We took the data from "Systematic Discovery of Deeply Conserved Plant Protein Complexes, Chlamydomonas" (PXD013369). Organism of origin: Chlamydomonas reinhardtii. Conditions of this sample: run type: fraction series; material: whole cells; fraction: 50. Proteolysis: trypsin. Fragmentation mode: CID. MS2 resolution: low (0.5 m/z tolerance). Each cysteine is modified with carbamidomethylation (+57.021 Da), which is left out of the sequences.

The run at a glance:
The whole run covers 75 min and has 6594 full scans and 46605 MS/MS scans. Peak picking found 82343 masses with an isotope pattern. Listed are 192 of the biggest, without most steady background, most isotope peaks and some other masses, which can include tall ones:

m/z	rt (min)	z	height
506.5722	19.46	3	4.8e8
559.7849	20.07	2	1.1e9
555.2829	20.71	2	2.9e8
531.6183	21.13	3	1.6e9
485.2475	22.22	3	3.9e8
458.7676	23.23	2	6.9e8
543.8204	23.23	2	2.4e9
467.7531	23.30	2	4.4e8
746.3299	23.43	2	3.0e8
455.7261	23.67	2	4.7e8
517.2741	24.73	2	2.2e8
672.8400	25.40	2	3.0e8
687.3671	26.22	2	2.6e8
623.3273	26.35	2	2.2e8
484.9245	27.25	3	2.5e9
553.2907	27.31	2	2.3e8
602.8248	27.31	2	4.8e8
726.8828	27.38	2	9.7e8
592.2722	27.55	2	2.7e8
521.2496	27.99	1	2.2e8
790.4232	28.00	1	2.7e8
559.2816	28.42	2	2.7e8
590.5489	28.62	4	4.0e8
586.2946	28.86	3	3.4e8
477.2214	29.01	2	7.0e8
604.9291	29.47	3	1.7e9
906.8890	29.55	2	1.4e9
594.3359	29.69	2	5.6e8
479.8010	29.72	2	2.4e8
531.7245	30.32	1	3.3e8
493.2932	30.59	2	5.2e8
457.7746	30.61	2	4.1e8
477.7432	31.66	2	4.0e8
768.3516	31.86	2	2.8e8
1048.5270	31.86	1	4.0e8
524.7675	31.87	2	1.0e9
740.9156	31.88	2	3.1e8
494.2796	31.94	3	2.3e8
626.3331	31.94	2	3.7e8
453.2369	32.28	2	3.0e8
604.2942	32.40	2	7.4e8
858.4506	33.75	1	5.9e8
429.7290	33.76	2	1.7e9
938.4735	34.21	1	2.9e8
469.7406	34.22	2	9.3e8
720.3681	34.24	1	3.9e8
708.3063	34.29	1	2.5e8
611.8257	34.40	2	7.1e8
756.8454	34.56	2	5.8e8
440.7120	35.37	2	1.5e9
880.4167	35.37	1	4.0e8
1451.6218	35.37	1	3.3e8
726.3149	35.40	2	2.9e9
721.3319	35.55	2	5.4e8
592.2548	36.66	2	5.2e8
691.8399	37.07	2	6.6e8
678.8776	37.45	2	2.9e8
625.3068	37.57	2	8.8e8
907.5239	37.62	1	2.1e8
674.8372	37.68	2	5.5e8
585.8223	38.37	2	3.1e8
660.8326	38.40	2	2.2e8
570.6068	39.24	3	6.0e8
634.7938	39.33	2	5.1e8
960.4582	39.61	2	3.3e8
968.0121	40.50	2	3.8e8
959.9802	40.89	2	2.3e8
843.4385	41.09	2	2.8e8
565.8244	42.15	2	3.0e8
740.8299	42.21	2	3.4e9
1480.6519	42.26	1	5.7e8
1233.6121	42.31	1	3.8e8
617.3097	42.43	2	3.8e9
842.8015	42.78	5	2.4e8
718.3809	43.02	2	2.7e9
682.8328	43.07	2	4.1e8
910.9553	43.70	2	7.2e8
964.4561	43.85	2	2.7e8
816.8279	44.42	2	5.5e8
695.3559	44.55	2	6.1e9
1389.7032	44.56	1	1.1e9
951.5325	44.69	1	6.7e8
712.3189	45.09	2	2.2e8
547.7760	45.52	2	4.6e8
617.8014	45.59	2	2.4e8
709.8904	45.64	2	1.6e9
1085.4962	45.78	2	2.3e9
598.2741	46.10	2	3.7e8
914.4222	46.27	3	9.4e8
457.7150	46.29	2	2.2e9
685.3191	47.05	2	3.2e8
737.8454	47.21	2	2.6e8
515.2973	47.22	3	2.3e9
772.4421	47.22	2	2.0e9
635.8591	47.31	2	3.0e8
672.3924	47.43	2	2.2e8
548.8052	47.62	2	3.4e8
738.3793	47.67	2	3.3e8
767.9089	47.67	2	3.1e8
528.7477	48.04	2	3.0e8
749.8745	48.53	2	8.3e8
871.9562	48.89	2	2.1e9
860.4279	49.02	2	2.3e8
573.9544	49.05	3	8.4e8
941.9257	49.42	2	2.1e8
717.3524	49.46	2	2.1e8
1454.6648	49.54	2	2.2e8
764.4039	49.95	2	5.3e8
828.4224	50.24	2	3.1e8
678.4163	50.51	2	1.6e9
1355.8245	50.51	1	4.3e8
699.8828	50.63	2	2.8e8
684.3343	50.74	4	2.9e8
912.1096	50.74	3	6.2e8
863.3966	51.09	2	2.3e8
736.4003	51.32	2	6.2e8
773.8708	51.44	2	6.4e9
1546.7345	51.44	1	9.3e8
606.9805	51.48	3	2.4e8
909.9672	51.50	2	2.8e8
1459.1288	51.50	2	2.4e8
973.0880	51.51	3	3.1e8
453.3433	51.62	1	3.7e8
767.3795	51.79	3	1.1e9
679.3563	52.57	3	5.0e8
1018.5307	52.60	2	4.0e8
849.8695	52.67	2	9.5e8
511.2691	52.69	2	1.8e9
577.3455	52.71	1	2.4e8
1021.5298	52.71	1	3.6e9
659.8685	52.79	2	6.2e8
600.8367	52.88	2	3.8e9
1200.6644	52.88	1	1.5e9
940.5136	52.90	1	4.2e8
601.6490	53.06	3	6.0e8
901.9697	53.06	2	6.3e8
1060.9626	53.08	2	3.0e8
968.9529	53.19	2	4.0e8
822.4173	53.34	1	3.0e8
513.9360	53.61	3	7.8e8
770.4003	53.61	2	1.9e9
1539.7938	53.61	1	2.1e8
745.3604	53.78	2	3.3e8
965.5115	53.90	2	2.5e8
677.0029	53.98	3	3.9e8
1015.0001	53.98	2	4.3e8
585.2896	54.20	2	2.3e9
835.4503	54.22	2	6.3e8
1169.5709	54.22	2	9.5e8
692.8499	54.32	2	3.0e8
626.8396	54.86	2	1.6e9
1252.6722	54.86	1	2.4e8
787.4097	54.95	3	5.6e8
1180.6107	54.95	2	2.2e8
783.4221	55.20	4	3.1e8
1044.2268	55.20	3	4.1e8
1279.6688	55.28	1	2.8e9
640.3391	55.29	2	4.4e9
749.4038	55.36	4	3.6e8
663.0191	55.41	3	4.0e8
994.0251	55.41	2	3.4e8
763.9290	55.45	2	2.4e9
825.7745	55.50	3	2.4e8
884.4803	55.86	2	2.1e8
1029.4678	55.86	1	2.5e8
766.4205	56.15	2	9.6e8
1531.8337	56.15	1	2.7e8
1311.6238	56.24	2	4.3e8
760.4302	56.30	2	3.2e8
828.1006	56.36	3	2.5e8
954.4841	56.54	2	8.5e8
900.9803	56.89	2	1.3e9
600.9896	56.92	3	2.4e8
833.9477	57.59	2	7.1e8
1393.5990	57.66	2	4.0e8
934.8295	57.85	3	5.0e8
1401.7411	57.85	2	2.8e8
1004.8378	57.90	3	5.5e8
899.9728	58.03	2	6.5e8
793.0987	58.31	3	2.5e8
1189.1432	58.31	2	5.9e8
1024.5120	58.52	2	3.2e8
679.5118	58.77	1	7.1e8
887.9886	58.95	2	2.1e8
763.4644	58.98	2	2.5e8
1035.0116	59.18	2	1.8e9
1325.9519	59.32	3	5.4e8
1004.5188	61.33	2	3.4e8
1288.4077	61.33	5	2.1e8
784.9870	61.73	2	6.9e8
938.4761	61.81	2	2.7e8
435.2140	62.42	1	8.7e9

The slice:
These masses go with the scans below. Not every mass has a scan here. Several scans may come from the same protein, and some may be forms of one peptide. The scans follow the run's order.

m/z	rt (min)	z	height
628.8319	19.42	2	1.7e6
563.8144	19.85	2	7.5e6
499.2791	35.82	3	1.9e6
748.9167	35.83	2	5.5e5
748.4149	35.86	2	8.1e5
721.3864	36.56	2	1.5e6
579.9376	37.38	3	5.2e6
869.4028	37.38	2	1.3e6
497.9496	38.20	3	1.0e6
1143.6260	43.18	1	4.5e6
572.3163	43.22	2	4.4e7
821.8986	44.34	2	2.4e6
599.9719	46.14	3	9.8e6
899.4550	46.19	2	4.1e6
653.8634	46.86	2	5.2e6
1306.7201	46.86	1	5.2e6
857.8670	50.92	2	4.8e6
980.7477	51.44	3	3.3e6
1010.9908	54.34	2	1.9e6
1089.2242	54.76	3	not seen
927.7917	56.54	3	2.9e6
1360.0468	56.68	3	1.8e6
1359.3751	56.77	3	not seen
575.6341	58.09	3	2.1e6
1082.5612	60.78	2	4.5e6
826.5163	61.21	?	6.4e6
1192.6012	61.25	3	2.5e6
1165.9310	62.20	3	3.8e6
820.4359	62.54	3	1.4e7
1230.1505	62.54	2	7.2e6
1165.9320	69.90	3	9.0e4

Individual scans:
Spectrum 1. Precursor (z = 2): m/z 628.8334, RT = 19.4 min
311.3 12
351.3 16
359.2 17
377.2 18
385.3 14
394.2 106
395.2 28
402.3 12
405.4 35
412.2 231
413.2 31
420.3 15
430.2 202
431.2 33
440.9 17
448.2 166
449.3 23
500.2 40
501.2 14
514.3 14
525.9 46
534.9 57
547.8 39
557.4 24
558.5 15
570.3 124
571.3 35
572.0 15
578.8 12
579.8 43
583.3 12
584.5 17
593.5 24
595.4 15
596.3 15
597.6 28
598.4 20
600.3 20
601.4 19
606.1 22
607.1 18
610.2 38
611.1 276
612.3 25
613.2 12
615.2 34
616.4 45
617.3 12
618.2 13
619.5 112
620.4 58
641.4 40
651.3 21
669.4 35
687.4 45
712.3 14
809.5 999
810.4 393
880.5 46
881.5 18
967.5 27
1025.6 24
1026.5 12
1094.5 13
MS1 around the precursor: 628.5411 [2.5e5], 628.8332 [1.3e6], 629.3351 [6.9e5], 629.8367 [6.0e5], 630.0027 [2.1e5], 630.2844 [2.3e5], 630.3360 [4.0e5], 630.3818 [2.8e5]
Peptide: STTSAPAAPAAVGR (prob. 99%)
Source protein: Thioredoxin domain-containing protein (CHLRE_06g282651v5, A0A2K3DPS9)
Ions assigned: 405.4 [y9^2+] | 430.2 [b5-H2O] | 448.2 [b5] | 449.3 [b5 M+1] | 534.9 [y12^2+] | 570.3 [y6] | 571.3 [y6 M+1] | 598.4 [b7-H2O] | 616.4 [b7] | 617.3 [b7 M+1] | 619.5 [precursor-H2O^2+] | 641.4 [y7] | 669.4 [b8-H2O] | 687.4 [b8] | 809.5 [y9] | 810.4 [y9 M+1] | 880.5 [y10] | 881.5 [y10 M+1] | 967.5 [y11] | 1025.6 [b12] | 1026.5 [b12 M+1]

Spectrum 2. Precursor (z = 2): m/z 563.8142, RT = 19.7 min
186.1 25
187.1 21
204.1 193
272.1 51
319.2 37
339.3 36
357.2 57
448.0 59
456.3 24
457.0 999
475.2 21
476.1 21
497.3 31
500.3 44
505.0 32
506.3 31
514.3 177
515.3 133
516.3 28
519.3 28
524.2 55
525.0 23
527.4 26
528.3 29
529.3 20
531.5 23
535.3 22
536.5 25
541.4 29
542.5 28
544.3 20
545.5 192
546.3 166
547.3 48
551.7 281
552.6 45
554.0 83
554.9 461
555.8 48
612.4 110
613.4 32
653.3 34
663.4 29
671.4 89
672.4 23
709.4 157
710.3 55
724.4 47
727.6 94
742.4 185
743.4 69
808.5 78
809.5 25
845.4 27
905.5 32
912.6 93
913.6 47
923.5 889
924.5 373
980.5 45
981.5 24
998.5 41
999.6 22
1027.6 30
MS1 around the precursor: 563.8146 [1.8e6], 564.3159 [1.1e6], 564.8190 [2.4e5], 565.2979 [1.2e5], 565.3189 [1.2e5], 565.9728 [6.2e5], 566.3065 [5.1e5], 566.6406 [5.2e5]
Peptide: VDGLARPVDGK (prob. 99%)
Source protein: ATP synthase subunit alpha, chloroplastic (atpA, P26526)
Ions assigned: 186.1 [y2-H2O] | 204.1 [y2] | 272.1 [b3] | 319.2 [y3] | 357.2 [a4] | 456.3 [b5] | 457.0 [y9^2+] | 497.3 [y5-H2O] | 514.3 [y10^2+] | 515.3 [y5] | 516.3 [y5 M+1] | 554.9 [precursor-H2O^2+] | 612.4 [b6] | 613.4 [b6 M+1] | 653.3 [y6-H2O] | 671.4 [y6] | 672.4 [y6 M+1] | 709.4 [b7] | 710.3 [b7 M+1] | 724.4 [y7-H2O] | 742.4 [y7] | 743.4 [y7 M+1] | 808.5 [b8] | 809.5 [b8 M+1] | 905.5 [b9-H2O] | 912.6 [y9] | 913.6 [y9 M+1] | 923.5 [b9] | 924.5 [b9 M+1] | 980.5 [b10] | 981.5 [b10 M+1] | 1027.6 [y10]

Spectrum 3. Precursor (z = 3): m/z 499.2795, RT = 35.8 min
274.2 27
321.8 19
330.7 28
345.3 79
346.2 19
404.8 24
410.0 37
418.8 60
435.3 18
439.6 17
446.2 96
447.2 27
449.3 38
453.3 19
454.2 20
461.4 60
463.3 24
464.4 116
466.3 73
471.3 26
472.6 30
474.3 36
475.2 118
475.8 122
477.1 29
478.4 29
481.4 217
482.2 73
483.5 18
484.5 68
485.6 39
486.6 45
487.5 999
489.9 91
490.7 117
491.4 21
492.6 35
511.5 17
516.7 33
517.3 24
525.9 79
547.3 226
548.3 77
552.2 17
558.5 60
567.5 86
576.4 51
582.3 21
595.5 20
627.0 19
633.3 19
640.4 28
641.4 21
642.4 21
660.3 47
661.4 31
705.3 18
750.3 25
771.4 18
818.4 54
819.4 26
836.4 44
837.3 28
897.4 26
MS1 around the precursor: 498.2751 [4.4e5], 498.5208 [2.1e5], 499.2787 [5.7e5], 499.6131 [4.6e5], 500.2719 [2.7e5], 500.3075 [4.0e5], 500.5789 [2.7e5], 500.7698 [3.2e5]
Peptide: ELQHASGLLTTGLR (prob. 90%)
Source protein: Thioredoxin domain-containing protein (CHLRE_06g282651v5, A0A2K3DPS9)
Ions assigned: 345.3 [y3] | 446.2 [y4] | 447.2 [y4 M+1] | 475.2 [b9^2+] | 547.3 [y5] | 548.3 [y5 M+1] | 567.5 [b11-H2O^2+] | 660.3 [y6] | 818.4 [b8-H2O] | 819.4 [b8-H2O M+1] | 836.4 [b8] | 837.3 [b8 M+1]

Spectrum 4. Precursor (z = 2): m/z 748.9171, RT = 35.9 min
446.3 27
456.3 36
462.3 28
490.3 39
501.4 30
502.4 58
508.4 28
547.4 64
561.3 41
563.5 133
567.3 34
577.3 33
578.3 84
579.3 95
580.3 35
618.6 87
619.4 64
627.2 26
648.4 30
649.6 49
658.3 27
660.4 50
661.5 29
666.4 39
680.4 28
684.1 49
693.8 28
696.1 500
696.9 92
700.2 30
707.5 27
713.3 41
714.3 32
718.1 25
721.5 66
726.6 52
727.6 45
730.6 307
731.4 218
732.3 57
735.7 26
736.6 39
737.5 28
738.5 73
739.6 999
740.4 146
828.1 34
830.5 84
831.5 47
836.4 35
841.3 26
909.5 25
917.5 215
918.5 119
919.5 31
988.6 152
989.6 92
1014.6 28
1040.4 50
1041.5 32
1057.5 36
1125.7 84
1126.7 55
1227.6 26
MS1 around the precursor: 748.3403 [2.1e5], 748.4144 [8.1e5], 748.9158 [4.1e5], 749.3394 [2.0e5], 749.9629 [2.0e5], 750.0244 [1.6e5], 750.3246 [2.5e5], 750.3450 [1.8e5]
Peptide: ELQHASGLLTTGLR isolated at M+1 (prob. 99%)
Source protein: Thioredoxin domain-containing protein (CHLRE_06g282651v5, A0A2K3DPS9)
Ions assigned: 446.3 [y4] | 490.3 [b4-H2O] | 508.4 [b4] | 547.4 [y5] | 561.3 [b5-H2O] | 563.5 [y11^2+] | 579.3 [b5] | 580.3 [b5 M+1] | 618.6 [y12-H2O^2+] | 648.4 [b6-H2O] | 660.4 [y6] | 666.4 [b6] | 739.6 [precursor-H2O^2+] | 830.5 [y8] | 831.5 [y8 M+1] | 836.4 [b8] | 917.5 [y9] | 918.5 [y9 M+1] | 988.6 [y10] | 989.6 [y10 M+1] | 1125.7 [y11] | 1126.7 [y11 M+1]

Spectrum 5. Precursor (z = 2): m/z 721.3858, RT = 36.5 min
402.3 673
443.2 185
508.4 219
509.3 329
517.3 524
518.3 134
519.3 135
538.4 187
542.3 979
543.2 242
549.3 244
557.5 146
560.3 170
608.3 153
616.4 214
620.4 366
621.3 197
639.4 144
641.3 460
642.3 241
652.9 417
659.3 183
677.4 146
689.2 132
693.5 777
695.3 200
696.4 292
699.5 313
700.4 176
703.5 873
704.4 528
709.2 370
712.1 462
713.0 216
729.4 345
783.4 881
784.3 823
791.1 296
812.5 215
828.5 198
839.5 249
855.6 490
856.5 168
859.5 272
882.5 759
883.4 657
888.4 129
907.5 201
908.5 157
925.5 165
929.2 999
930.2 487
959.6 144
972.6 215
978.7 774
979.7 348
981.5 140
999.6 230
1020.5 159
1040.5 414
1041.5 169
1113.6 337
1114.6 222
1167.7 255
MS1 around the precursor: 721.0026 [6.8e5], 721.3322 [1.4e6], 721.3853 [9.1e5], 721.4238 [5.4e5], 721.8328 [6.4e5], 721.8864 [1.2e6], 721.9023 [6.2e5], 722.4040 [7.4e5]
Peptide: GTGINGNVLVDPSAK (prob. 99%)
Source protein: mannose-1-phosphate guanylyltransferase (CHLRE_16g672800v5, A8J3F9)
Ions assigned: 402.3 [y4] | 443.2 [b5] | 517.3 [y5] | 518.3 [y5 M+1] | 557.5 [y11^2+] | 616.4 [y6] | 696.4 [b8-NH3] | 729.4 [y7] | 828.5 [y8] | 907.5 [b10-H2O] | 925.5 [b10] | 981.5 [y10-H2O] | 999.6 [y10] | 1040.5 [b11] | 1041.5 [b11 M+1] | 1113.6 [y11] | 1114.6 [y11 M+1]

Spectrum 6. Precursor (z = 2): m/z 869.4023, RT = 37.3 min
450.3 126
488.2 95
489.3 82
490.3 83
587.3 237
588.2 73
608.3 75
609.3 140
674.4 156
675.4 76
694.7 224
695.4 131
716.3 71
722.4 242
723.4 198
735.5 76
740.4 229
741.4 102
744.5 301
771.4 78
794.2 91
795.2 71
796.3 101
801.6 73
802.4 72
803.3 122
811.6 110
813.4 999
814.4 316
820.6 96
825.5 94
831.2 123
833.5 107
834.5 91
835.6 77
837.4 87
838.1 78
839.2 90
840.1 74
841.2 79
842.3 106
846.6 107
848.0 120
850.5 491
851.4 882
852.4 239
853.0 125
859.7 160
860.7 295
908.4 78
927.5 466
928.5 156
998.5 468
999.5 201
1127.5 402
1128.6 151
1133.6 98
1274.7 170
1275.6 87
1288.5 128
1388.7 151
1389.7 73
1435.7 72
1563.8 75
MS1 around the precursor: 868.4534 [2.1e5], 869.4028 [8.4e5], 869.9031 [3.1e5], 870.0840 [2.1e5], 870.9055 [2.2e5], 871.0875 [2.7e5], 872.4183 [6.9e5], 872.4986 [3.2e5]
Peptide: SYVNFEANPEHFQR (prob. 99%)
Source protein: Thioredoxin domain-containing protein (CHLRE_06g282651v5, A0A2K3DPS9)
Ions assigned: 450.3 [y3] | 587.3 [y4] | 588.2 [y4 M+1] | 716.3 [y5] | 722.4 [b6-H2O] | 735.5 [y12-H2O^2+] | 740.4 [b6] | 741.4 [b6 M+1] | 744.5 [y12^2+] | 794.2 [b7-NH3] | 796.3 [y6-NH3] | 813.4 [y6] | 814.4 [y6 M+1] | 860.7 [precursor-H2O^2+] | 908.4 [b8-NH3] | 927.5 [y7] | 928.5 [y7 M+1] | 998.5 [y8] | 999.5 [y8 M+1] | 1127.5 [y9] | 1128.6 [y9 M+1] | 1274.7 [y10] | 1275.6 [y10 M+1] | 1288.5 [b11] | 1388.7 [y11] | 1389.7 [y11 M+1] | 1435.7 [b12] | 1563.8 [b13]

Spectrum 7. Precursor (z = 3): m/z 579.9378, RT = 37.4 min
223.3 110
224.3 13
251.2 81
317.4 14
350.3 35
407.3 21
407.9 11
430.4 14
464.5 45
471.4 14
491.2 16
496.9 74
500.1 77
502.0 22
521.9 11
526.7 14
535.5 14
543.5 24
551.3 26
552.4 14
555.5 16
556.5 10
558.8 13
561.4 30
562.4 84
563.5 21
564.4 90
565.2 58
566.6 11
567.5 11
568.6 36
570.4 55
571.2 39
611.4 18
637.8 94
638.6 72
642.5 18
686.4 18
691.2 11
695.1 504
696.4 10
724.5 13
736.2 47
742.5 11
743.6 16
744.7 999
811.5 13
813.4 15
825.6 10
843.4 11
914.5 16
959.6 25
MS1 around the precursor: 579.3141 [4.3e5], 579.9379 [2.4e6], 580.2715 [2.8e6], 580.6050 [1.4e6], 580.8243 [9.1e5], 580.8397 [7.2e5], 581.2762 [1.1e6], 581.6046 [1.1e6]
Peptide: SYVNFEANPEHFQR (prob. 99%)
Source protein: Thioredoxin domain-containing protein (CHLRE_06g282651v5, A0A2K3DPS9)
Ions assigned: 223.3 [a2] | 251.2 [b2] | 350.3 [b3] | 407.3 [y6^2+] | 496.9 [y12^3+] | 500.1 [y8^2+] | 551.3 [y13^3+] | 564.4 [y9^2+] | 570.4 [y4-NH3] | 637.8 [y10^2+] | 695.1 [y11^2+] | 744.7 [y12^2+]

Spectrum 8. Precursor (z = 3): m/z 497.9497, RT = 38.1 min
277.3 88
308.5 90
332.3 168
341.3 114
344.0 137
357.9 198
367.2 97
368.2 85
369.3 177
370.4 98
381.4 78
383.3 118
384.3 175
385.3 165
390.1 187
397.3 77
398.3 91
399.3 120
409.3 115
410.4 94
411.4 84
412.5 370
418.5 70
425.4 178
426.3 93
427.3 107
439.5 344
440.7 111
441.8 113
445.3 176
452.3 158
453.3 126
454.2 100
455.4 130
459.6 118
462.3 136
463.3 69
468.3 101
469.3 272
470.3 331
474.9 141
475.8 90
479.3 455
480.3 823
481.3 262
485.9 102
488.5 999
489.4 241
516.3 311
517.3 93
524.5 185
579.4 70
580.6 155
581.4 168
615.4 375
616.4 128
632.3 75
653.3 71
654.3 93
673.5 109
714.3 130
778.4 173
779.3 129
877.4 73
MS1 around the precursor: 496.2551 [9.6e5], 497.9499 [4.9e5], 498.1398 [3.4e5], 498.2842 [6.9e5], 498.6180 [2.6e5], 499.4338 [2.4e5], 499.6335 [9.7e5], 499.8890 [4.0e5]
Peptide: GKGVICVYVAIGQK (prob. 99%)
Source protein: ATP synthase subunit alpha, chloroplastic (atpA, P26526)
Ions assigned: 332.3 [y3] | 357.9 [b7^2+] | 427.3 [y4-H2O or a5] | 439.5 [y8^2+ or b8^2+] | 445.3 [y4] | 455.4 [b5] | 479.3 [y13^3+] | 488.5 [b9^2+] | 516.3 [y5] | 517.3 [y5 M+1] | 524.5 [b10^2+] | 615.4 [y6 or b6] | 673.5 [b13^2+] | 714.3 [b7] | 778.4 [y7]

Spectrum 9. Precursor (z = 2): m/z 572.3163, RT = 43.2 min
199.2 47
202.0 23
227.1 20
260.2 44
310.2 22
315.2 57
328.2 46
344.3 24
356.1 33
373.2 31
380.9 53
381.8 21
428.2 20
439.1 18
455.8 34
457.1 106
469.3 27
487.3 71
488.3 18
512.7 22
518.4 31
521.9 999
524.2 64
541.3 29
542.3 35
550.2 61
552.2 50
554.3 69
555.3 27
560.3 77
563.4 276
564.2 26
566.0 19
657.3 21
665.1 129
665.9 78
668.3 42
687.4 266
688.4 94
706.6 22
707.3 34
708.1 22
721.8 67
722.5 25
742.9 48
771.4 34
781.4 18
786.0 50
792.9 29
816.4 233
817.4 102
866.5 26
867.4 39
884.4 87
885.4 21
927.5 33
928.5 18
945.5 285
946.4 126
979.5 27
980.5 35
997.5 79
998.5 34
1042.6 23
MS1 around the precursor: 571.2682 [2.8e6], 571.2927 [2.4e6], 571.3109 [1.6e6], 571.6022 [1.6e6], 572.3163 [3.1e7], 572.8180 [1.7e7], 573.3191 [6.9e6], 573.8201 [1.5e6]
Peptide: TPEELSNLIK (prob. 99%)
Source protein: ATP synthase subunit alpha, chloroplastic (atpA, P26526)
Ions assigned: 199.2 [b2] | 260.2 [y2] | 310.2 [b3-H2O] | 328.2 [b3] | 344.3 [y6^2+] | 373.2 [y3] | 439.1 [b4-H2O] | 457.1 [b4] | 469.3 [y4-H2O] | 487.3 [y4] | 488.3 [y4 M+1] | 521.9 [y9^2+] | 542.3 [a5] | 552.2 [b5-H2O] | 563.4 [precursor-H2O^2+] | 657.3 [b6] | 687.4 [y6] | 688.4 [y6 M+1] | 771.4 [b7] | 816.4 [y7] | 817.4 [y7 M+1] | 866.5 [b8-H2O] | 867.4 [b8-NH3] | 884.4 [b8] | 885.4 [b8 M+1] | 927.5 [y8-H2O] | 945.5 [y8] | 946.4 [y8 M+1] | 979.5 [b9-H2O] | 980.5 [b9-NH3] | 997.5 [b9] | 998.5 [b9 M+1] | 1042.6 [y9]

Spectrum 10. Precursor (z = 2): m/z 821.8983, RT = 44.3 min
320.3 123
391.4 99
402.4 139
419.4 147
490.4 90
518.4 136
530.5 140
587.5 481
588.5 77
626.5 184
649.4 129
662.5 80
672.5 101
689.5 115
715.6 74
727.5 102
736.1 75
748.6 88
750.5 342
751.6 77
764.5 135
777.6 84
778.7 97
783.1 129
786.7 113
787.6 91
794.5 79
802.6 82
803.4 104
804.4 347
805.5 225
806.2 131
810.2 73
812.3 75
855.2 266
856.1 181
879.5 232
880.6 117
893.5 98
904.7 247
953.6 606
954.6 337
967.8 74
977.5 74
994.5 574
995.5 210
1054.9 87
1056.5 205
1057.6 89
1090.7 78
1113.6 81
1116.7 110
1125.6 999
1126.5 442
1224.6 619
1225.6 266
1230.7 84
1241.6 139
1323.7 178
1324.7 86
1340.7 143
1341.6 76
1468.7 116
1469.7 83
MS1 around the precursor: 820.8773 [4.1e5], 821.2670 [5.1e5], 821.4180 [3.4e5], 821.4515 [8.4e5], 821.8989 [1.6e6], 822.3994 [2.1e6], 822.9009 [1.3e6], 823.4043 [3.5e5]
Peptide: YGVVVMDEYGQVQR (prob. 99%)
Source protein: mannose-1-phosphate guanylyltransferase (CHLRE_16g672800v5, A8J3F9)
Ions assigned: 320.3 [b3] | 391.4 [a4] | 402.4 [y3] | 419.4 [b4] | 490.4 [a5] | 518.4 [b5] | 530.5 [y4] | 587.5 [y5] | 588.5 [y5 M+1] | 649.4 [b6] | 662.5 [y11^2+] | 750.5 [y6] | 751.6 [y6 M+1] | 764.5 [b7] | 879.5 [y7] | 880.6 [y7 M+1] | 893.5 [b8] | 977.5 [y8-NH3] | 994.5 [y8] | 995.5 [y8 M+1] | 1056.5 [b9] | 1057.6 [b9 M+1] | 1113.6 [b10] | 1125.6 [y9] | 1126.5 [y9 M+1] | 1224.6 [y10] | 1225.6 [y10 M+1] | 1241.6 [b11] | 1323.7 [y11 or b12-NH3] | 1340.7 [b12] | 1341.6 [b12 M+1] | 1468.7 [b13] | 1469.7 [b13 M+1]

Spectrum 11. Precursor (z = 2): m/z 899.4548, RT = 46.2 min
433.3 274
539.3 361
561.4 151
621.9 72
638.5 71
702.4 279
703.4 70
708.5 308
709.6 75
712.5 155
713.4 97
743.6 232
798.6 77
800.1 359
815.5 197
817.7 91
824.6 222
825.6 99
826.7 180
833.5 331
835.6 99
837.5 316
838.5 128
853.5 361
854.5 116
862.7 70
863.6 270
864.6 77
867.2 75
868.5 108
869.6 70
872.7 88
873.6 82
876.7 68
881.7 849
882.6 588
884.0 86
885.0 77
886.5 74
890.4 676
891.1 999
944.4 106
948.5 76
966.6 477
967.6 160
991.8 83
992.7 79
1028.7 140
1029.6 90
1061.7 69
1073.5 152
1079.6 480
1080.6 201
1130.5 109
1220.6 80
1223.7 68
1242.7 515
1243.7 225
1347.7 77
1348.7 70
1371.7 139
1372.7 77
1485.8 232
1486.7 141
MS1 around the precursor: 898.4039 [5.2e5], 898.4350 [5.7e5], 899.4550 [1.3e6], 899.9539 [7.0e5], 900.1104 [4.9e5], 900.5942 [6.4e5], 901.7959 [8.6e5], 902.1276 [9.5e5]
Peptide: QAINEYLEEFKSQAK (prob. 99%)
Source protein: ATP synthase subunit alpha, chloroplastic (atpA, P26526)
Ions assigned: 433.3 [y4] | 539.3 [b5-NH3] | 561.4 [y5] | 621.9 [y10^2+] | 702.4 [b6-NH3] | 703.4 [b6-NH3 M+1] | 708.5 [y6] | 709.6 [y6 M+1] | 743.6 [y12^2+] | 800.1 [y13^2+] | 815.5 [b7-NH3] | 826.7 [b14^2+ or y14-H2O^2+] | 835.6 [y14^2+] | 837.5 [y7] | 838.5 [y7 M+1] | 890.4 [precursor-H2O^2+] | 944.4 [b8-NH3] | 948.5 [y8-H2O] | 966.6 [y8] | 967.6 [y8 M+1] | 1061.7 [y9-H2O] | 1073.5 [b9-NH3] | 1079.6 [y9] | 1080.6 [y9 M+1] | 1220.6 [b10-NH3] | 1242.7 [y10] | 1243.7 [y10 M+1] | 1347.7 [b11-H2O] | 1371.7 [y11] | 1372.7 [y11 M+1] | 1485.8 [y12] | 1486.7 [y12 M+1]

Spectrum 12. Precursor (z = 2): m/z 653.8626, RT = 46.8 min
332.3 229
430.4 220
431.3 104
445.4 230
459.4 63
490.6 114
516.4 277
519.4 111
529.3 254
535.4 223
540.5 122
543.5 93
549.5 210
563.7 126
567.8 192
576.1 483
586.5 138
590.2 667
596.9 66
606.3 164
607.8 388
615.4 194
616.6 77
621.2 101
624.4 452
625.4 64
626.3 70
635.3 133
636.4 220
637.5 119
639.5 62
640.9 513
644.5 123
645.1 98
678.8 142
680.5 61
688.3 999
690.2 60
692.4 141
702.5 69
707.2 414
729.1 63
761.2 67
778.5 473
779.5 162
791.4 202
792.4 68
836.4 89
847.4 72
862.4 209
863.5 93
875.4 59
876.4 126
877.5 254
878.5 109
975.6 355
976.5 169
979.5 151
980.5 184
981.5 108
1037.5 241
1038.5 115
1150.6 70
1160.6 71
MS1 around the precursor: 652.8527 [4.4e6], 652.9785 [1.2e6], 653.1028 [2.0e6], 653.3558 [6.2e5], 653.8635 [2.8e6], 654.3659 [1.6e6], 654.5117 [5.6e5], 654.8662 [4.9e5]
Relative to scan 8, this peptide measures about 185.12 Da lighter. Shared peaks include scan 8's y3, y4, y5 and y7. Moved by the same mass: scan 8's b7 to 529.3 (b5 here).
Peptide: GVICVYVAIGQK (prob. 99%)
Source protein: ATP synthase subunit alpha, chloroplastic (atpA, P26526)
Ions assigned: 332.3 [y3] | 430.4 [b4] | 445.4 [y4] | 516.4 [y5] | 519.4 [y9^2+] | 529.3 [b5] | 576.1 [y10^2+] | 615.4 [y6] | 616.6 [y6 M+1] | 645.1 [precursor-H2O^2+] | 692.4 [b6] | 778.5 [y7] | 779.5 [y7 M+1] | 791.4 [b7] | 792.4 [b7 M+1] | 862.4 [b8] | 863.5 [b8 M+1] | 877.5 [y8] | 878.5 [y8 M+1] | 975.6 [b9] | 976.5 [b9 M+1] | 1037.5 [y9] | 1038.5 [y9 M+1] | 1150.6 [y10] | 1160.6 [b11]

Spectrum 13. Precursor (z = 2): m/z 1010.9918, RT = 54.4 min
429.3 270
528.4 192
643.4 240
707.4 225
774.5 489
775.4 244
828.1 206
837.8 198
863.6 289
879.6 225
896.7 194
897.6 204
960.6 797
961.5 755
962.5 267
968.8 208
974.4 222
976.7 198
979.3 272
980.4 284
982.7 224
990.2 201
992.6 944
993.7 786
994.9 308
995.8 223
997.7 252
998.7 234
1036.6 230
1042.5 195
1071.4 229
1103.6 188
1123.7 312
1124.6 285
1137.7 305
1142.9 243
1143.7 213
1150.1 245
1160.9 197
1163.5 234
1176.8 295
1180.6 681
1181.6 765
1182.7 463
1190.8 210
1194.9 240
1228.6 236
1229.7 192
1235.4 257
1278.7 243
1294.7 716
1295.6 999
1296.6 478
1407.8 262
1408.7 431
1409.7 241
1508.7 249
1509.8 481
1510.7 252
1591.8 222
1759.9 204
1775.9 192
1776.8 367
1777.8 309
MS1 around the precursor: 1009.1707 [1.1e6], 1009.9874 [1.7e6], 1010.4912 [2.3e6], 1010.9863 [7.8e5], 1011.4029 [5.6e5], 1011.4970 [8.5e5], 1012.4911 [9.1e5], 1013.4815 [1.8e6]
Peptide: LYAYTLN(deam)GYWMDVGQPK isolated at M+1 (prob. 60%); LYAYTLNGYWMDVGQPK isolated at M+2 (prob. 25%)
A deamidated peptide is hard to tell from a heavier isotope of the unmodified one.
Source protein: mannose-1-phosphate guanylyltransferase (CHLRE_16g672800v5, A8J3F9)
Ions assigned, assuming the first: 429.3 [y4] | 528.4 [y5] | 643.4 [y6] | 707.4 [b6-H2O] | 774.5 [y7] | 775.4 [y7 M+1] | 828.1 [y14-H2O^2+] | 863.6 [y15-H2O^2+] | 879.6 [b8-H2O] | 897.6 [b8] | 960.6 [y8] | 1042.5 [b9-H2O] | 1123.7 [y9] | 1180.6 [y10] | 1228.6 [b10-H2O] | 1295.6 [y11] | 1296.6 [y11 M+1] | 1408.7 [y12] | 1409.7 [y12 M+1] | 1509.8 [y13] | 1510.7 [y13 M+1] | 1591.8 [b13] | 1759.9 [b15-NH3] | 1776.8 [b15] | 1777.8 [b15 M+1]

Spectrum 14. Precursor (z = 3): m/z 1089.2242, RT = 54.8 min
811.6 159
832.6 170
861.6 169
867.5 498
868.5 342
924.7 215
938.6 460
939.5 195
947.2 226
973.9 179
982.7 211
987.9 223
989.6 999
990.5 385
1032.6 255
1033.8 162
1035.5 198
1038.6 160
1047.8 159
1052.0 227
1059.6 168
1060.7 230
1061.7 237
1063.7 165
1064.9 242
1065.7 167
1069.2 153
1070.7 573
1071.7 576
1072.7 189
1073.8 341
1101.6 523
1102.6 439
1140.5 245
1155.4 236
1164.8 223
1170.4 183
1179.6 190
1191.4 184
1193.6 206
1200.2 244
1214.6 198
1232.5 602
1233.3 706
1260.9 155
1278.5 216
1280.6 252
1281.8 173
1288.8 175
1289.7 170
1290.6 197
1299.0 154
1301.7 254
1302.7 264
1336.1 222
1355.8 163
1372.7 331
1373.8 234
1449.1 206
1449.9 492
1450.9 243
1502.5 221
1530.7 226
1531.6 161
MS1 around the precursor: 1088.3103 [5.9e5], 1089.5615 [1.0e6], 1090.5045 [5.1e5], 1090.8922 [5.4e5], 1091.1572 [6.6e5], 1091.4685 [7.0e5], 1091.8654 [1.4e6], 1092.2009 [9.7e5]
Peptide: EILKQPQSSPLSVEEQVASLYAGTNGYLDK isolated at M+1 (prob. 50%); EILKQPQSSPLSVEEQ(deam)VASLYAGTNGYLDK (prob. 15%); EILKQ(deam)PQSSPLSVEEQVASLYAGTNGYLDK (prob. 10%); EILKQPQ(deam)SSPLSVEEQVASLYAGTNGYLDK (prob. 5%)
Source protein: ATP synthase subunit alpha, chloroplastic (atpA, P26526), if the peptide is right
Ions assigned, assuming the first: 867.5 [y8] | 868.5 [y8 M+1] | 924.7 [b8] | 938.6 [y9] | 939.5 [y9 M+1] | 947.2 [b17^2+] | 982.7 [b18^2+] | 1073.8 [b20-H2O^2+] | 1101.6 [y10] | 1102.6 [y10 M+1] | 1214.6 [y11] | 1301.7 [y12] | 1372.7 [y13] | 1373.8 [y13 M+1] | 1502.5 [b28^2+]

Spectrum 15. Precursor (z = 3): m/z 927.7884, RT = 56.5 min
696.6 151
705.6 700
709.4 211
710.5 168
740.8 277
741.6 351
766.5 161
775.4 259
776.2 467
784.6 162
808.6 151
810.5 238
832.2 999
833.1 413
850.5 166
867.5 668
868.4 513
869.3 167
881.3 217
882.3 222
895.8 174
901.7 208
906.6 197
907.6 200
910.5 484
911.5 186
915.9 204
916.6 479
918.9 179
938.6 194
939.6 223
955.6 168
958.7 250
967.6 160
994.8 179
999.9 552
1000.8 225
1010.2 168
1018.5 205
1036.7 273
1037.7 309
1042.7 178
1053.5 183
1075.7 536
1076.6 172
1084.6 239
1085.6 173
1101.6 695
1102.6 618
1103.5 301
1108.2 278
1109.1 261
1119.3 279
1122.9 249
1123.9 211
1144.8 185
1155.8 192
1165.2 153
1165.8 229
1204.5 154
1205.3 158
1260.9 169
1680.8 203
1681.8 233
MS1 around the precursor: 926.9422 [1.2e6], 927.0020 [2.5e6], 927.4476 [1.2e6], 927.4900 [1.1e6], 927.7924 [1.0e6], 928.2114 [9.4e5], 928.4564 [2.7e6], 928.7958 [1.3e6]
Peptide: QPQSSPLSVEEQVASLYAGTNGYLDK (prob. 60%)
Source protein: ATP synthase subunit alpha, chloroplastic (atpA, P26526), if the peptide is right
Ions assigned: 696.6 [b13-H2O^2+] | 705.6 [b13^2+] | 709.4 [y6] | 740.8 [b14^2+] | 784.6 [b15^2+] | 810.5 [y7] | 832.2 [b16-H2O^2+] | 850.5 [y8-NH3] | 867.5 [y8] | 906.6 [b9-H2O] | 907.6 [b9-NH3] | 938.6 [y9] | 1053.5 [b10] | 1084.6 [y10-NH3] | 1085.6 [y10-NH3 M+1] | 1101.6 [y10] | 1122.9 [b22^2+] | 1204.5 [b23^2+] | 1260.9 [b24^2+] | 1680.8 [b16] | 1681.8 [b16 M+1]

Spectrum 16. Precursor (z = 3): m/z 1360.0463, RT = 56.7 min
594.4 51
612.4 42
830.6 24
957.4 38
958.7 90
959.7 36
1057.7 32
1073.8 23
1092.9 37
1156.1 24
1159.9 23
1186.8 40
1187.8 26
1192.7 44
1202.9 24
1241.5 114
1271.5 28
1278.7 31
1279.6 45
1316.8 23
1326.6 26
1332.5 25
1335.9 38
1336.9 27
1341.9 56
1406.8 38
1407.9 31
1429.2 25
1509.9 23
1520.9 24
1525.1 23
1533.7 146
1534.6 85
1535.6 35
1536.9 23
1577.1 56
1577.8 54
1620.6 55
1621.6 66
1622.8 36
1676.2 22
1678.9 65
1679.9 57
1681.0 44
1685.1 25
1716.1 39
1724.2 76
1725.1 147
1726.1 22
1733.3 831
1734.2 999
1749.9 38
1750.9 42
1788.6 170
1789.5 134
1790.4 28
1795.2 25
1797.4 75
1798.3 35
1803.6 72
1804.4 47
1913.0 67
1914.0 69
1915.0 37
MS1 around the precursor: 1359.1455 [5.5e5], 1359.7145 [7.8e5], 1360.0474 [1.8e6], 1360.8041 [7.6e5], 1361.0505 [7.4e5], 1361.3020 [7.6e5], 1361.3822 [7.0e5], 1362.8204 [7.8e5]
Peptide: EILKQPQSSPLSVEEQVASLYAGTN(deam)GYLDKLEVSQVR isolated at M+1 (prob. 90%)
Source protein: ATP synthase subunit alpha, chloroplastic (atpA, P26526)
Ions assigned: 612.4 [b5] | 830.6 [y7] | 958.7 [y8] | 959.7 [y8 M+1] | 1057.7 [y19^2+] | 1186.8 [y10] | 1187.8 [y10 M+1] | 1241.5 [y34^3+] | 1278.7 [b24^2+] | 1335.9 [y24^2+] | 1406.8 [y12] | 1533.7 [y28^2+] | 1536.9 [b14] | 1685.1 [y31^2+] | 1733.3 [y32^2+] | 1788.6 [y33-H2O^2+] | 1795.2 [b33^2+] | 1797.4 [y33^2+]

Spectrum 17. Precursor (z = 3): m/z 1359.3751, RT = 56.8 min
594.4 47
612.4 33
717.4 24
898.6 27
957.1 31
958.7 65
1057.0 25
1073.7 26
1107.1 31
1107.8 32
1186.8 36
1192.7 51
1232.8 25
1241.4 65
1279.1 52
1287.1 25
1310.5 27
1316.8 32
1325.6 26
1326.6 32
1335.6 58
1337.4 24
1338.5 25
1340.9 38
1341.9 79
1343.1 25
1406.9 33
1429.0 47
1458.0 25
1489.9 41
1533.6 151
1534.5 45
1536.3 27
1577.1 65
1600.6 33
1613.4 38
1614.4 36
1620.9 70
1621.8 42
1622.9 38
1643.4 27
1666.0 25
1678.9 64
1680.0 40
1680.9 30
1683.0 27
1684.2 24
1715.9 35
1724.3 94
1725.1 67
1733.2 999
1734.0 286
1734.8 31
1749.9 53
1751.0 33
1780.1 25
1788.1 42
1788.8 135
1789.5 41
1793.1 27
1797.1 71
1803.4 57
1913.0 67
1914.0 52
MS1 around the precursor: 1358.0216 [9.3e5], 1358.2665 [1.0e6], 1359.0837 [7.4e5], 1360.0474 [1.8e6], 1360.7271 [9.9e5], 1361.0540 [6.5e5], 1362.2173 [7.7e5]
Peptide: EILKQPQSSPLSVEEQVASLYAGTNGYLDKLEVSQVR (prob. 90%)
Source protein: ATP synthase subunit alpha, chloroplastic (atpA, P26526)
Ions assigned: 612.4 [b5] | 717.4 [y6] | 958.7 [y8] | 1057.0 [y19^2+] | 1186.8 [y10] | 1406.9 [y12] | 1533.6 [y28^2+] | 1577.1 [y29^2+] | 1666.0 [b15] | 1678.9 [y15] | 1680.0 [y15 M+1] | 1724.3 [y32-H2O^2+ or y32-NH3^2+] | 1733.2 [y32^2+] | 1749.9 [y16] | 1751.0 [y16 M+1] | 1788.8 [y33-NH3^2+] | 1797.1 [y33^2+] | 1913.0 [y17] | 1914.0 [y17 M+1]

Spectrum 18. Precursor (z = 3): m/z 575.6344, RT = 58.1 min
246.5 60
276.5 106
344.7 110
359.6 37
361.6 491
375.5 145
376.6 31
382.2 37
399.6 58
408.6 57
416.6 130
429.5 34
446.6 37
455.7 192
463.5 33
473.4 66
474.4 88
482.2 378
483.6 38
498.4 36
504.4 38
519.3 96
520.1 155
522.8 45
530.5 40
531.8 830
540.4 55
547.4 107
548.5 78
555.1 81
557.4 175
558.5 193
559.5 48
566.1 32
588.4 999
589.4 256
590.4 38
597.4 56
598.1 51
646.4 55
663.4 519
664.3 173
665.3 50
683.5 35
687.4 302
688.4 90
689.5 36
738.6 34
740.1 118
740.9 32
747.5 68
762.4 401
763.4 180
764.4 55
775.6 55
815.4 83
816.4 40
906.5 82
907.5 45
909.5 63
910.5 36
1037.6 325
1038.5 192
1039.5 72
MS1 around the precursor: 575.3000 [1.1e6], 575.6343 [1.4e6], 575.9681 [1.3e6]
Peptide: MVDFGIVFQVGDGIAR isolated at M+1 (prob. 99%)
Source protein: ATP synthase subunit alpha, chloroplastic (atpA, P26526)
Ions assigned: 482.2 [y9^2+] | 519.3 [b9^2+] | 531.8 [y10^2+] | 597.4 [b11^2+] | 663.4 [b6] | 664.3 [b6 M+1] | 683.5 [b13^2+] | 687.4 [y7] | 688.4 [y7 M+1] | 740.1 [b14^2+] | 747.5 [y14^2+] | 762.4 [b7] | 763.4 [b7 M+1] | 775.6 [b15^2+] | 815.4 [y8] | 816.4 [y8 M+1] | 909.5 [b8] | 910.5 [b8 M+1] | 1037.6 [b9] | 1038.5 [b9 M+1]

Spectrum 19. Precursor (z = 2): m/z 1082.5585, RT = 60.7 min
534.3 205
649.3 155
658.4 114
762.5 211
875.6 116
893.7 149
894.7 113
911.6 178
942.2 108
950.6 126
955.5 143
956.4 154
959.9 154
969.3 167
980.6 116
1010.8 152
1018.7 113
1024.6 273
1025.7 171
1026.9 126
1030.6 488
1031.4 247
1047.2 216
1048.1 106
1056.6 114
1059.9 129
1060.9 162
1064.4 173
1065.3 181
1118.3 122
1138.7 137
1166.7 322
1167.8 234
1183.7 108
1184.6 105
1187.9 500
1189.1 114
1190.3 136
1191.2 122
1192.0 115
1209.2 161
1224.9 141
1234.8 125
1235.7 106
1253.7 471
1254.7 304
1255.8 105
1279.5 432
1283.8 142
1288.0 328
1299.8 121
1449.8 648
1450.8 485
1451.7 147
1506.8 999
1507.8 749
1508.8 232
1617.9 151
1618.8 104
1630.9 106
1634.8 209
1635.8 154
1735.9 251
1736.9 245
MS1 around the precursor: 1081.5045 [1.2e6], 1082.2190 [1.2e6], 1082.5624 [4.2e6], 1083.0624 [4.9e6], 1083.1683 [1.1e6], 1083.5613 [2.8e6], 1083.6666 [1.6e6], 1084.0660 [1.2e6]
Peptide: APLFTQGPVSSGFILDMLDR (prob. 99%)
Source protein: Thioredoxin domain-containing protein (CHLRE_06g282651v5, A0A2K3DPS9)
Ions assigned: 534.3 [y4] | 649.3 [y5] | 658.4 [b6] | 762.5 [y6] | 875.6 [y7] | 911.6 [b9] | 942.2 [y17^2+] | 980.6 [b10-H2O] | 1047.2 [y19^2+] | 1166.7 [y10] | 1167.8 [y10 M+1] | 1253.7 [y11] | 1254.7 [y11 M+1] | 1449.8 [y13] | 1450.8 [y13 M+1] | 1506.8 [y14] | 1507.8 [y14 M+1] | 1617.9 [y15-NH3] | 1618.8 [y15-NH3 M+1] | 1630.9 [b16] | 1634.8 [y15] | 1635.8 [y15 M+1] | 1735.9 [y16] | 1736.9 [y16 M+1]

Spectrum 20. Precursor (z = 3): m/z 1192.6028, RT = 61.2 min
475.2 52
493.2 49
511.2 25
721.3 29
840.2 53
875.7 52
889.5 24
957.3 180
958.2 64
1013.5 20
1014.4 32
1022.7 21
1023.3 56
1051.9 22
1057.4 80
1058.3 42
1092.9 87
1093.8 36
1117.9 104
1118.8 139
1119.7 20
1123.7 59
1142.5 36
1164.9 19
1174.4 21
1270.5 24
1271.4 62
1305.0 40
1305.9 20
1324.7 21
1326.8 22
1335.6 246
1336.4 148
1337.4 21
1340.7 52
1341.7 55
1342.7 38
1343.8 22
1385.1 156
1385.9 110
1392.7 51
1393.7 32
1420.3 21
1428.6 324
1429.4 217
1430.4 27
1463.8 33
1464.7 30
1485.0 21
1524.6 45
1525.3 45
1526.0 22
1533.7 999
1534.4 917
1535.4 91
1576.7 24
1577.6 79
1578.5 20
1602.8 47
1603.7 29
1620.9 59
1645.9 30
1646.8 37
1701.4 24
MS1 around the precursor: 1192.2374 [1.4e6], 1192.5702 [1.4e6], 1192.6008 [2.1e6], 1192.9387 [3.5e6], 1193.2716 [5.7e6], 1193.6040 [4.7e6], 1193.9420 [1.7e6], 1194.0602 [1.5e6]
Peptide: (pyro)-QPQSSPLSVEEQVASLYAGTNGYLDKLEVSQVR (prob. 99%)
Source protein: ATP synthase subunit alpha, chloroplastic (atpA, P26526)
Ions assigned: 493.2 [b5-H2O] | 511.2 [b5] | 721.3 [b7] | 875.7 [y16^2+] | 889.5 [b9-H2O] | 957.3 [y17^2+] | 1013.5 [y18^2+] | 1057.4 [y19^2+] | 1092.9 [y20^2+] | 1335.6 [y24^2+] | 1385.1 [y25^2+] | 1392.7 [b13] | 1393.7 [b13 M+1] | 1428.6 [y26^2+] | 1463.8 [b14] | 1464.7 [b14 M+1] | 1485.0 [y27^2+] | 1533.7 [y28^2+] | 1701.4 [b32^2+]

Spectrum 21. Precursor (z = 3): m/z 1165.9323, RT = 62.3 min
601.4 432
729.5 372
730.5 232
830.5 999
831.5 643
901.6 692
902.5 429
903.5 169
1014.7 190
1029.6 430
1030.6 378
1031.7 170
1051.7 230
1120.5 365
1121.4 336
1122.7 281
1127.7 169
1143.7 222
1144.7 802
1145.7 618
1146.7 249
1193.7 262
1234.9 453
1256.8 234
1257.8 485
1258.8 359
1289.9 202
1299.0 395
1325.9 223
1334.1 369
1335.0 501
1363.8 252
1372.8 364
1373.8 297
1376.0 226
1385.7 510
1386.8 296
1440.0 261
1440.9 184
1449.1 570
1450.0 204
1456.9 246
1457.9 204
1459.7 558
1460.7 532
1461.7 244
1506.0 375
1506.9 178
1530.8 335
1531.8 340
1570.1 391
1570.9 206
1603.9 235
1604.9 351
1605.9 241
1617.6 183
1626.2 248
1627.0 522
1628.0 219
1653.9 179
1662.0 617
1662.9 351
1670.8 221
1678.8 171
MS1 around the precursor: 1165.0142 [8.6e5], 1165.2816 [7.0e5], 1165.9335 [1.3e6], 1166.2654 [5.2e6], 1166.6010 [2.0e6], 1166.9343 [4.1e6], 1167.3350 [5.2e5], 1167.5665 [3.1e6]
Peptide: LKLELAQFAELEAFSQFASDLDQATQNQLAR (prob. 99%)
Source protein: ATP synthase subunit alpha, chloroplastic (atpA, P26526)
Ions assigned: 601.4 [y5] | 729.5 [y6] | 830.5 [y7] | 831.5 [y7 M+1] | 901.6 [y8] | 902.5 [y8 M+1] | 1014.7 [b9] | 1029.6 [y9] | 1120.5 [b20^2+ or y20^2+] | 1143.7 [b10] | 1144.7 [y10] | 1145.7 [y10 M+1] | 1256.8 [b11] | 1257.8 [y11] | 1258.8 [y11 M+1] | 1334.1 [b24^2+] | 1372.8 [y12] | 1373.8 [y12 M+1] | 1385.7 [b12] | 1386.8 [b12 M+1] | 1456.9 [b13] | 1457.9 [b13 M+1] | 1459.7 [y13] | 1460.7 [y13 M+1] | 1530.8 [y14] | 1531.8 [y14 M+1] | 1603.9 [b14] | 1626.2 [b29^2+]

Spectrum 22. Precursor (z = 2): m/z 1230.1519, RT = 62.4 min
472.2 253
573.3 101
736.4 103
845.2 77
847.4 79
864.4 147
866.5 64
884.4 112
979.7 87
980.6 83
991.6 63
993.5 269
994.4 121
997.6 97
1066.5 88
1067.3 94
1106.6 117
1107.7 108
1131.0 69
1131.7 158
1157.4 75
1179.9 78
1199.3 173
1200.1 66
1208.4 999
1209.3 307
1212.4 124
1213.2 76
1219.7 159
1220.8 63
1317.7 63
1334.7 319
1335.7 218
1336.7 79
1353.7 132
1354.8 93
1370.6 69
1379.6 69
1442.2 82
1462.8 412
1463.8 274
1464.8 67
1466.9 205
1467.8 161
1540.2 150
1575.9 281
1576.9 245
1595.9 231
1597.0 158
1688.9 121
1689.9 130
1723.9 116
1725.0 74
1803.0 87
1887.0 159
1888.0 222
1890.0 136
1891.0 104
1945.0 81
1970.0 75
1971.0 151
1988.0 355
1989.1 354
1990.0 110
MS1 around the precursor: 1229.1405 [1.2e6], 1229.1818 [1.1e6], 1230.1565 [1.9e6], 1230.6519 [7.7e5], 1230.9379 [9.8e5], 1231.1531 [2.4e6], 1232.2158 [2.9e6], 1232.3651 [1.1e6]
Relative to scan 9, this peptide measures about 1315.67 Da heavier. Recurring here: that scan's b8 and b9. Moved by the same mass, divided by the ion's charge: that scan's y2 to 1575.9 (y13 here), y3 to 1688.9 (y14 here), y4 to 1803.0 (y15 here), y9^2+ to 1179.9 (y20^2+ here).
Peptide: TPEELSNLIKDLIEQYTPEVK (prob. 99%)
Source protein: ATP synthase subunit alpha, chloroplastic (atpA, P26526)
Ions assigned: 472.2 [y4] | 573.3 [y5] | 736.4 [y6] | 845.2 [y14^2+] | 847.4 [y7-NH3] | 864.4 [y7] | 866.5 [b8-H2O] | 884.4 [b8] | 993.5 [y8] | 994.4 [y8 M+1] | 997.6 [b9] | 1066.5 [y18^2+] | 1106.6 [y9] | 1131.0 [y19^2+] | 1157.4 [b20^2+] | 1179.9 [y20^2+] | 1219.7 [y10] | 1220.8 [y10 M+1] | 1317.7 [y11-NH3] | 1334.7 [y11] | 1353.7 [b12] | 1354.8 [b12 M+1] | 1462.8 [y12] | 1463.8 [y12 M+1] | 1466.9 [b13] | 1467.8 [b13 M+1] | 1575.9 [y13] | 1576.9 [y13 M+1] | 1595.9 [b14] | 1597.0 [b14 M+1] | 1688.9 [y14] | 1689.9 [y14 M+1] | 1723.9 [b15] | 1725.0 [b15 M+1] | 1803.0 [y15] | 1887.0 [b16] | 1888.0 [b16 M+1] | 1890.0 [y16] | 1891.0 [y16 M+1] | 1970.0 [b17-H2O] | 1971.0 [b17-NH3] | 1988.0 [b17] | 1989.1 [b17 M+1]

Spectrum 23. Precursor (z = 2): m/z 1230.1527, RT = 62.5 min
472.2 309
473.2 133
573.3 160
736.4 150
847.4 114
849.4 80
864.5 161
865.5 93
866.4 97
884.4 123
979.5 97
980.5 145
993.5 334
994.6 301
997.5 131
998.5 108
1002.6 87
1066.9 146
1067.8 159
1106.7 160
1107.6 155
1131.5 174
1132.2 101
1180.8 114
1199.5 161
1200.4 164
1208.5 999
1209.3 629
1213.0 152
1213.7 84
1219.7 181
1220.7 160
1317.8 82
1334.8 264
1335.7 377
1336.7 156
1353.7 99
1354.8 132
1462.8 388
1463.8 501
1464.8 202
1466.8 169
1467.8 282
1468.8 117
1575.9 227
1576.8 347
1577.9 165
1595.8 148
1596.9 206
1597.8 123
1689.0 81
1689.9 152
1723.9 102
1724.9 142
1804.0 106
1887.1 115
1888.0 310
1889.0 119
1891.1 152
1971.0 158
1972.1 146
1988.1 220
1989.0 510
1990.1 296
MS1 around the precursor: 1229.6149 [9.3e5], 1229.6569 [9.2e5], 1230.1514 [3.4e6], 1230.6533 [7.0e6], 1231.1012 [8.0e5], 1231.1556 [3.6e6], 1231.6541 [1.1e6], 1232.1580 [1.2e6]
The same precursor as scan 22 and at about the same time. The peaks in common include that scan's y7, y8, y9, y10, y11, y12, y13 and y14.
Peptide: TPEELSNLIKDLIEQYTPEVK (prob. 99%)
Source protein: ATP synthase subunit alpha, chloroplastic (atpA, P26526)
Ions assigned: 472.2 [y4] | 473.2 [y4 M+1] | 573.3 [y5] | 736.4 [y6] | 847.4 [y7-NH3] | 864.5 [y7] | 865.5 [y7 M+1] | 866.4 [b8-H2O] | 884.4 [b8] | 979.5 [b9-H2O] | 980.5 [b9-NH3] | 993.5 [y8] | 997.5 [b9] | 1106.7 [y9] | 1219.7 [y10] | 1220.7 [y10 M+1] | 1334.8 [y11] | 1335.7 [b12-H2O] | 1353.7 [b12] | 1462.8 [y12] | 1466.8 [b13] | 1575.9 [y13] | 1595.8 [b14] | 1689.0 [y14] | 1723.9 [b15] | 1887.1 [b16] | 1971.0 [b17-NH3] | 1972.1 [b17-NH3 M+1] | 1988.1 [b17]

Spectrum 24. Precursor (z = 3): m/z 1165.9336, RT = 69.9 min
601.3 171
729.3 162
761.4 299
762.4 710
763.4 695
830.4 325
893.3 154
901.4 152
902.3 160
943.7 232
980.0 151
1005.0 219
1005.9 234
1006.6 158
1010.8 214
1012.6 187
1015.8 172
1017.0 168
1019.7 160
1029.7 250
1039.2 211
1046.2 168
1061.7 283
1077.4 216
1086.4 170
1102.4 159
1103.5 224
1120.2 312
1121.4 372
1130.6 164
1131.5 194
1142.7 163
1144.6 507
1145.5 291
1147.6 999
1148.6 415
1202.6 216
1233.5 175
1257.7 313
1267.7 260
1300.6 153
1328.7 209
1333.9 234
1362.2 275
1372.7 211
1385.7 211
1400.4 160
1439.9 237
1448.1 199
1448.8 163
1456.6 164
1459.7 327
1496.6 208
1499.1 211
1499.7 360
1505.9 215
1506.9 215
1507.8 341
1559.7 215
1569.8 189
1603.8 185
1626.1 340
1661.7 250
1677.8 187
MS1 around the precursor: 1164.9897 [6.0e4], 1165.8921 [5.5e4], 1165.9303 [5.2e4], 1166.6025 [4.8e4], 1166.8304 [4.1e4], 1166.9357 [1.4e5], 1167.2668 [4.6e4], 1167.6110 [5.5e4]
The same precursor as scan 21, but 8 min later. Recurring here: scan 21's y6, y7, y8, y9, y10, y11, y12 and y13.
Peptide: LKLELAQFAELEAFSQFASDLDQATQNQLAR (prob. 99%)
Source protein: ATP synthase subunit alpha, chloroplastic (atpA, P26526)
Ions assigned: 601.3 [y5] | 729.3 [y6] | 830.4 [y7] | 901.4 [y8] | 943.7 [b8] | 1012.6 [y9-NH3] | 1029.7 [y9] | 1120.2 [b20^2+] | 1144.6 [y10] | 1145.5 [y10 M+1] | 1257.7 [y11] | 1333.9 [b24^2+] | 1372.7 [y12] | 1385.7 [b12] | 1459.7 [y13] | 1506.9 [y27^2+] | 1603.8 [b14] | 1626.1 [b29^2+] | 1661.7 [b30^2+] | 1677.8 [y15]

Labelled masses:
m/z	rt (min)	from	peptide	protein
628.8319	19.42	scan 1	STTSAPAAPAAVGR	Thioredoxin domain-containing protein (A0A2K3DPS9)
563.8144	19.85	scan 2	VDGLARPVDGK	atpA
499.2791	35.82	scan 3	ELQHASGLLTTGLR	Thioredoxin domain-containing protein (A0A2K3DPS9)
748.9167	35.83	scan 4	ELQHASGLLTTGLR isolated at M+1	Thioredoxin domain-containing protein (A0A2K3DPS9)
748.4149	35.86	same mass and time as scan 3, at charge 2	ELQHASGLLTTGLR	Thioredoxin domain-containing protein (A0A2K3DPS9)
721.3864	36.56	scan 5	GTGINGNVLVDPSAK	mannose-1-phosphate guanylyltransferase (A8J3F9)
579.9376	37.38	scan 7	SYVNFEANPEHFQR	Thioredoxin domain-containing protein (A0A2K3DPS9)
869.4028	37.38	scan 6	SYVNFEANPEHFQR	Thioredoxin domain-containing protein (A0A2K3DPS9)
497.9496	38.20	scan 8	GKGVICVYVAIGQK	atpA
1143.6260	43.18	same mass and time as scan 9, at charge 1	TPEELSNLIK	atpA
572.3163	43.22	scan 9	TPEELSNLIK	atpA
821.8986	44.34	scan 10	YGVVVMDEYGQVQR	mannose-1-phosphate guanylyltransferase (A8J3F9)
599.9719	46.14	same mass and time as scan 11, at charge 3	QAINEYLEEFKSQAK	atpA
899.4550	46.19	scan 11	QAINEYLEEFKSQAK	atpA
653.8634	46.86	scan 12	GVICVYVAIGQK	atpA
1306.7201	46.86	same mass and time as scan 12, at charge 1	GVICVYVAIGQK	atpA
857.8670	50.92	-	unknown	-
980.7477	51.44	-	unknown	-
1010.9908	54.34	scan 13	LYAYTLN(deam)GYWMDVGQPK isolated at M+1 (uncertain)	mannose-1-phosphate guanylyltransferase (A8J3F9)
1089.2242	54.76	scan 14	EILKQPQSSPLSVEEQVASLYAGTNGYLDK isolated at M+1 (uncertain)	atpA, if the peptide is right
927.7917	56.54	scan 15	QPQSSPLSVEEQVASLYAGTNGYLDK (uncertain)	atpA, if the peptide is right
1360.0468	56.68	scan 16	EILKQPQSSPLSVEEQVASLYAGTN(deam)GYLDKLEVSQVR isolated at M+1	atpA
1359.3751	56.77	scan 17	EILKQPQSSPLSVEEQVASLYAGTNGYLDKLEVSQVR	atpA
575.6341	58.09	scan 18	MVDFGIVFQVGDGIAR isolated at M+1	atpA
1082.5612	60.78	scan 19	APLFTQGPVSSGFILDMLDR	Thioredoxin domain-containing protein (A0A2K3DPS9)
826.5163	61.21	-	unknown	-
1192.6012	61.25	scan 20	(pyro)-QPQSSPLSVEEQVASLYAGTNGYLDKLEVSQVR	atpA
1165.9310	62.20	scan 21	LKLELAQFAELEAFSQFASDLDQATQNQLAR	atpA
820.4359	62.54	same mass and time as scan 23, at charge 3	TPEELSNLIKDLIEQYTPEVK	atpA
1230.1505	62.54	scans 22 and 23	TPEELSNLIKDLIEQYTPEVK	atpA
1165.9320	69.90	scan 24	LKLELAQFAELEAFSQFASDLDQATQNQLAR	atpA

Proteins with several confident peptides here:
- Scans 1, 3, 4, 6, 7 and 19: 4 peptides of Thioredoxin domain-containing protein (CHLRE_06g282651v5, A0A2K3DPS9). These scans cover residues 43-70, 159-172 and 210-229 of its 245 residues.
- Scans 2, 8, 9, 11, 12, 16, 17, 18, 20, 21, 22, 23 and 24: 10 peptides of ATP synthase subunit alpha, chloroplastic (atpA, P26526). These scans cover residues 5-41, 109-119, 189-202, 383-413, 419-455 and 492-506 of its 508 residues. Scans 14 and 15 may belong here too.
- Scans 5, 10 and 13: 3 peptides of mannose-1-phosphate guanylyltransferase (CHLRE_16g672800v5, A8J3F9). These scans cover residues 145-158, 207-223 and 247-261 of its 360 residues.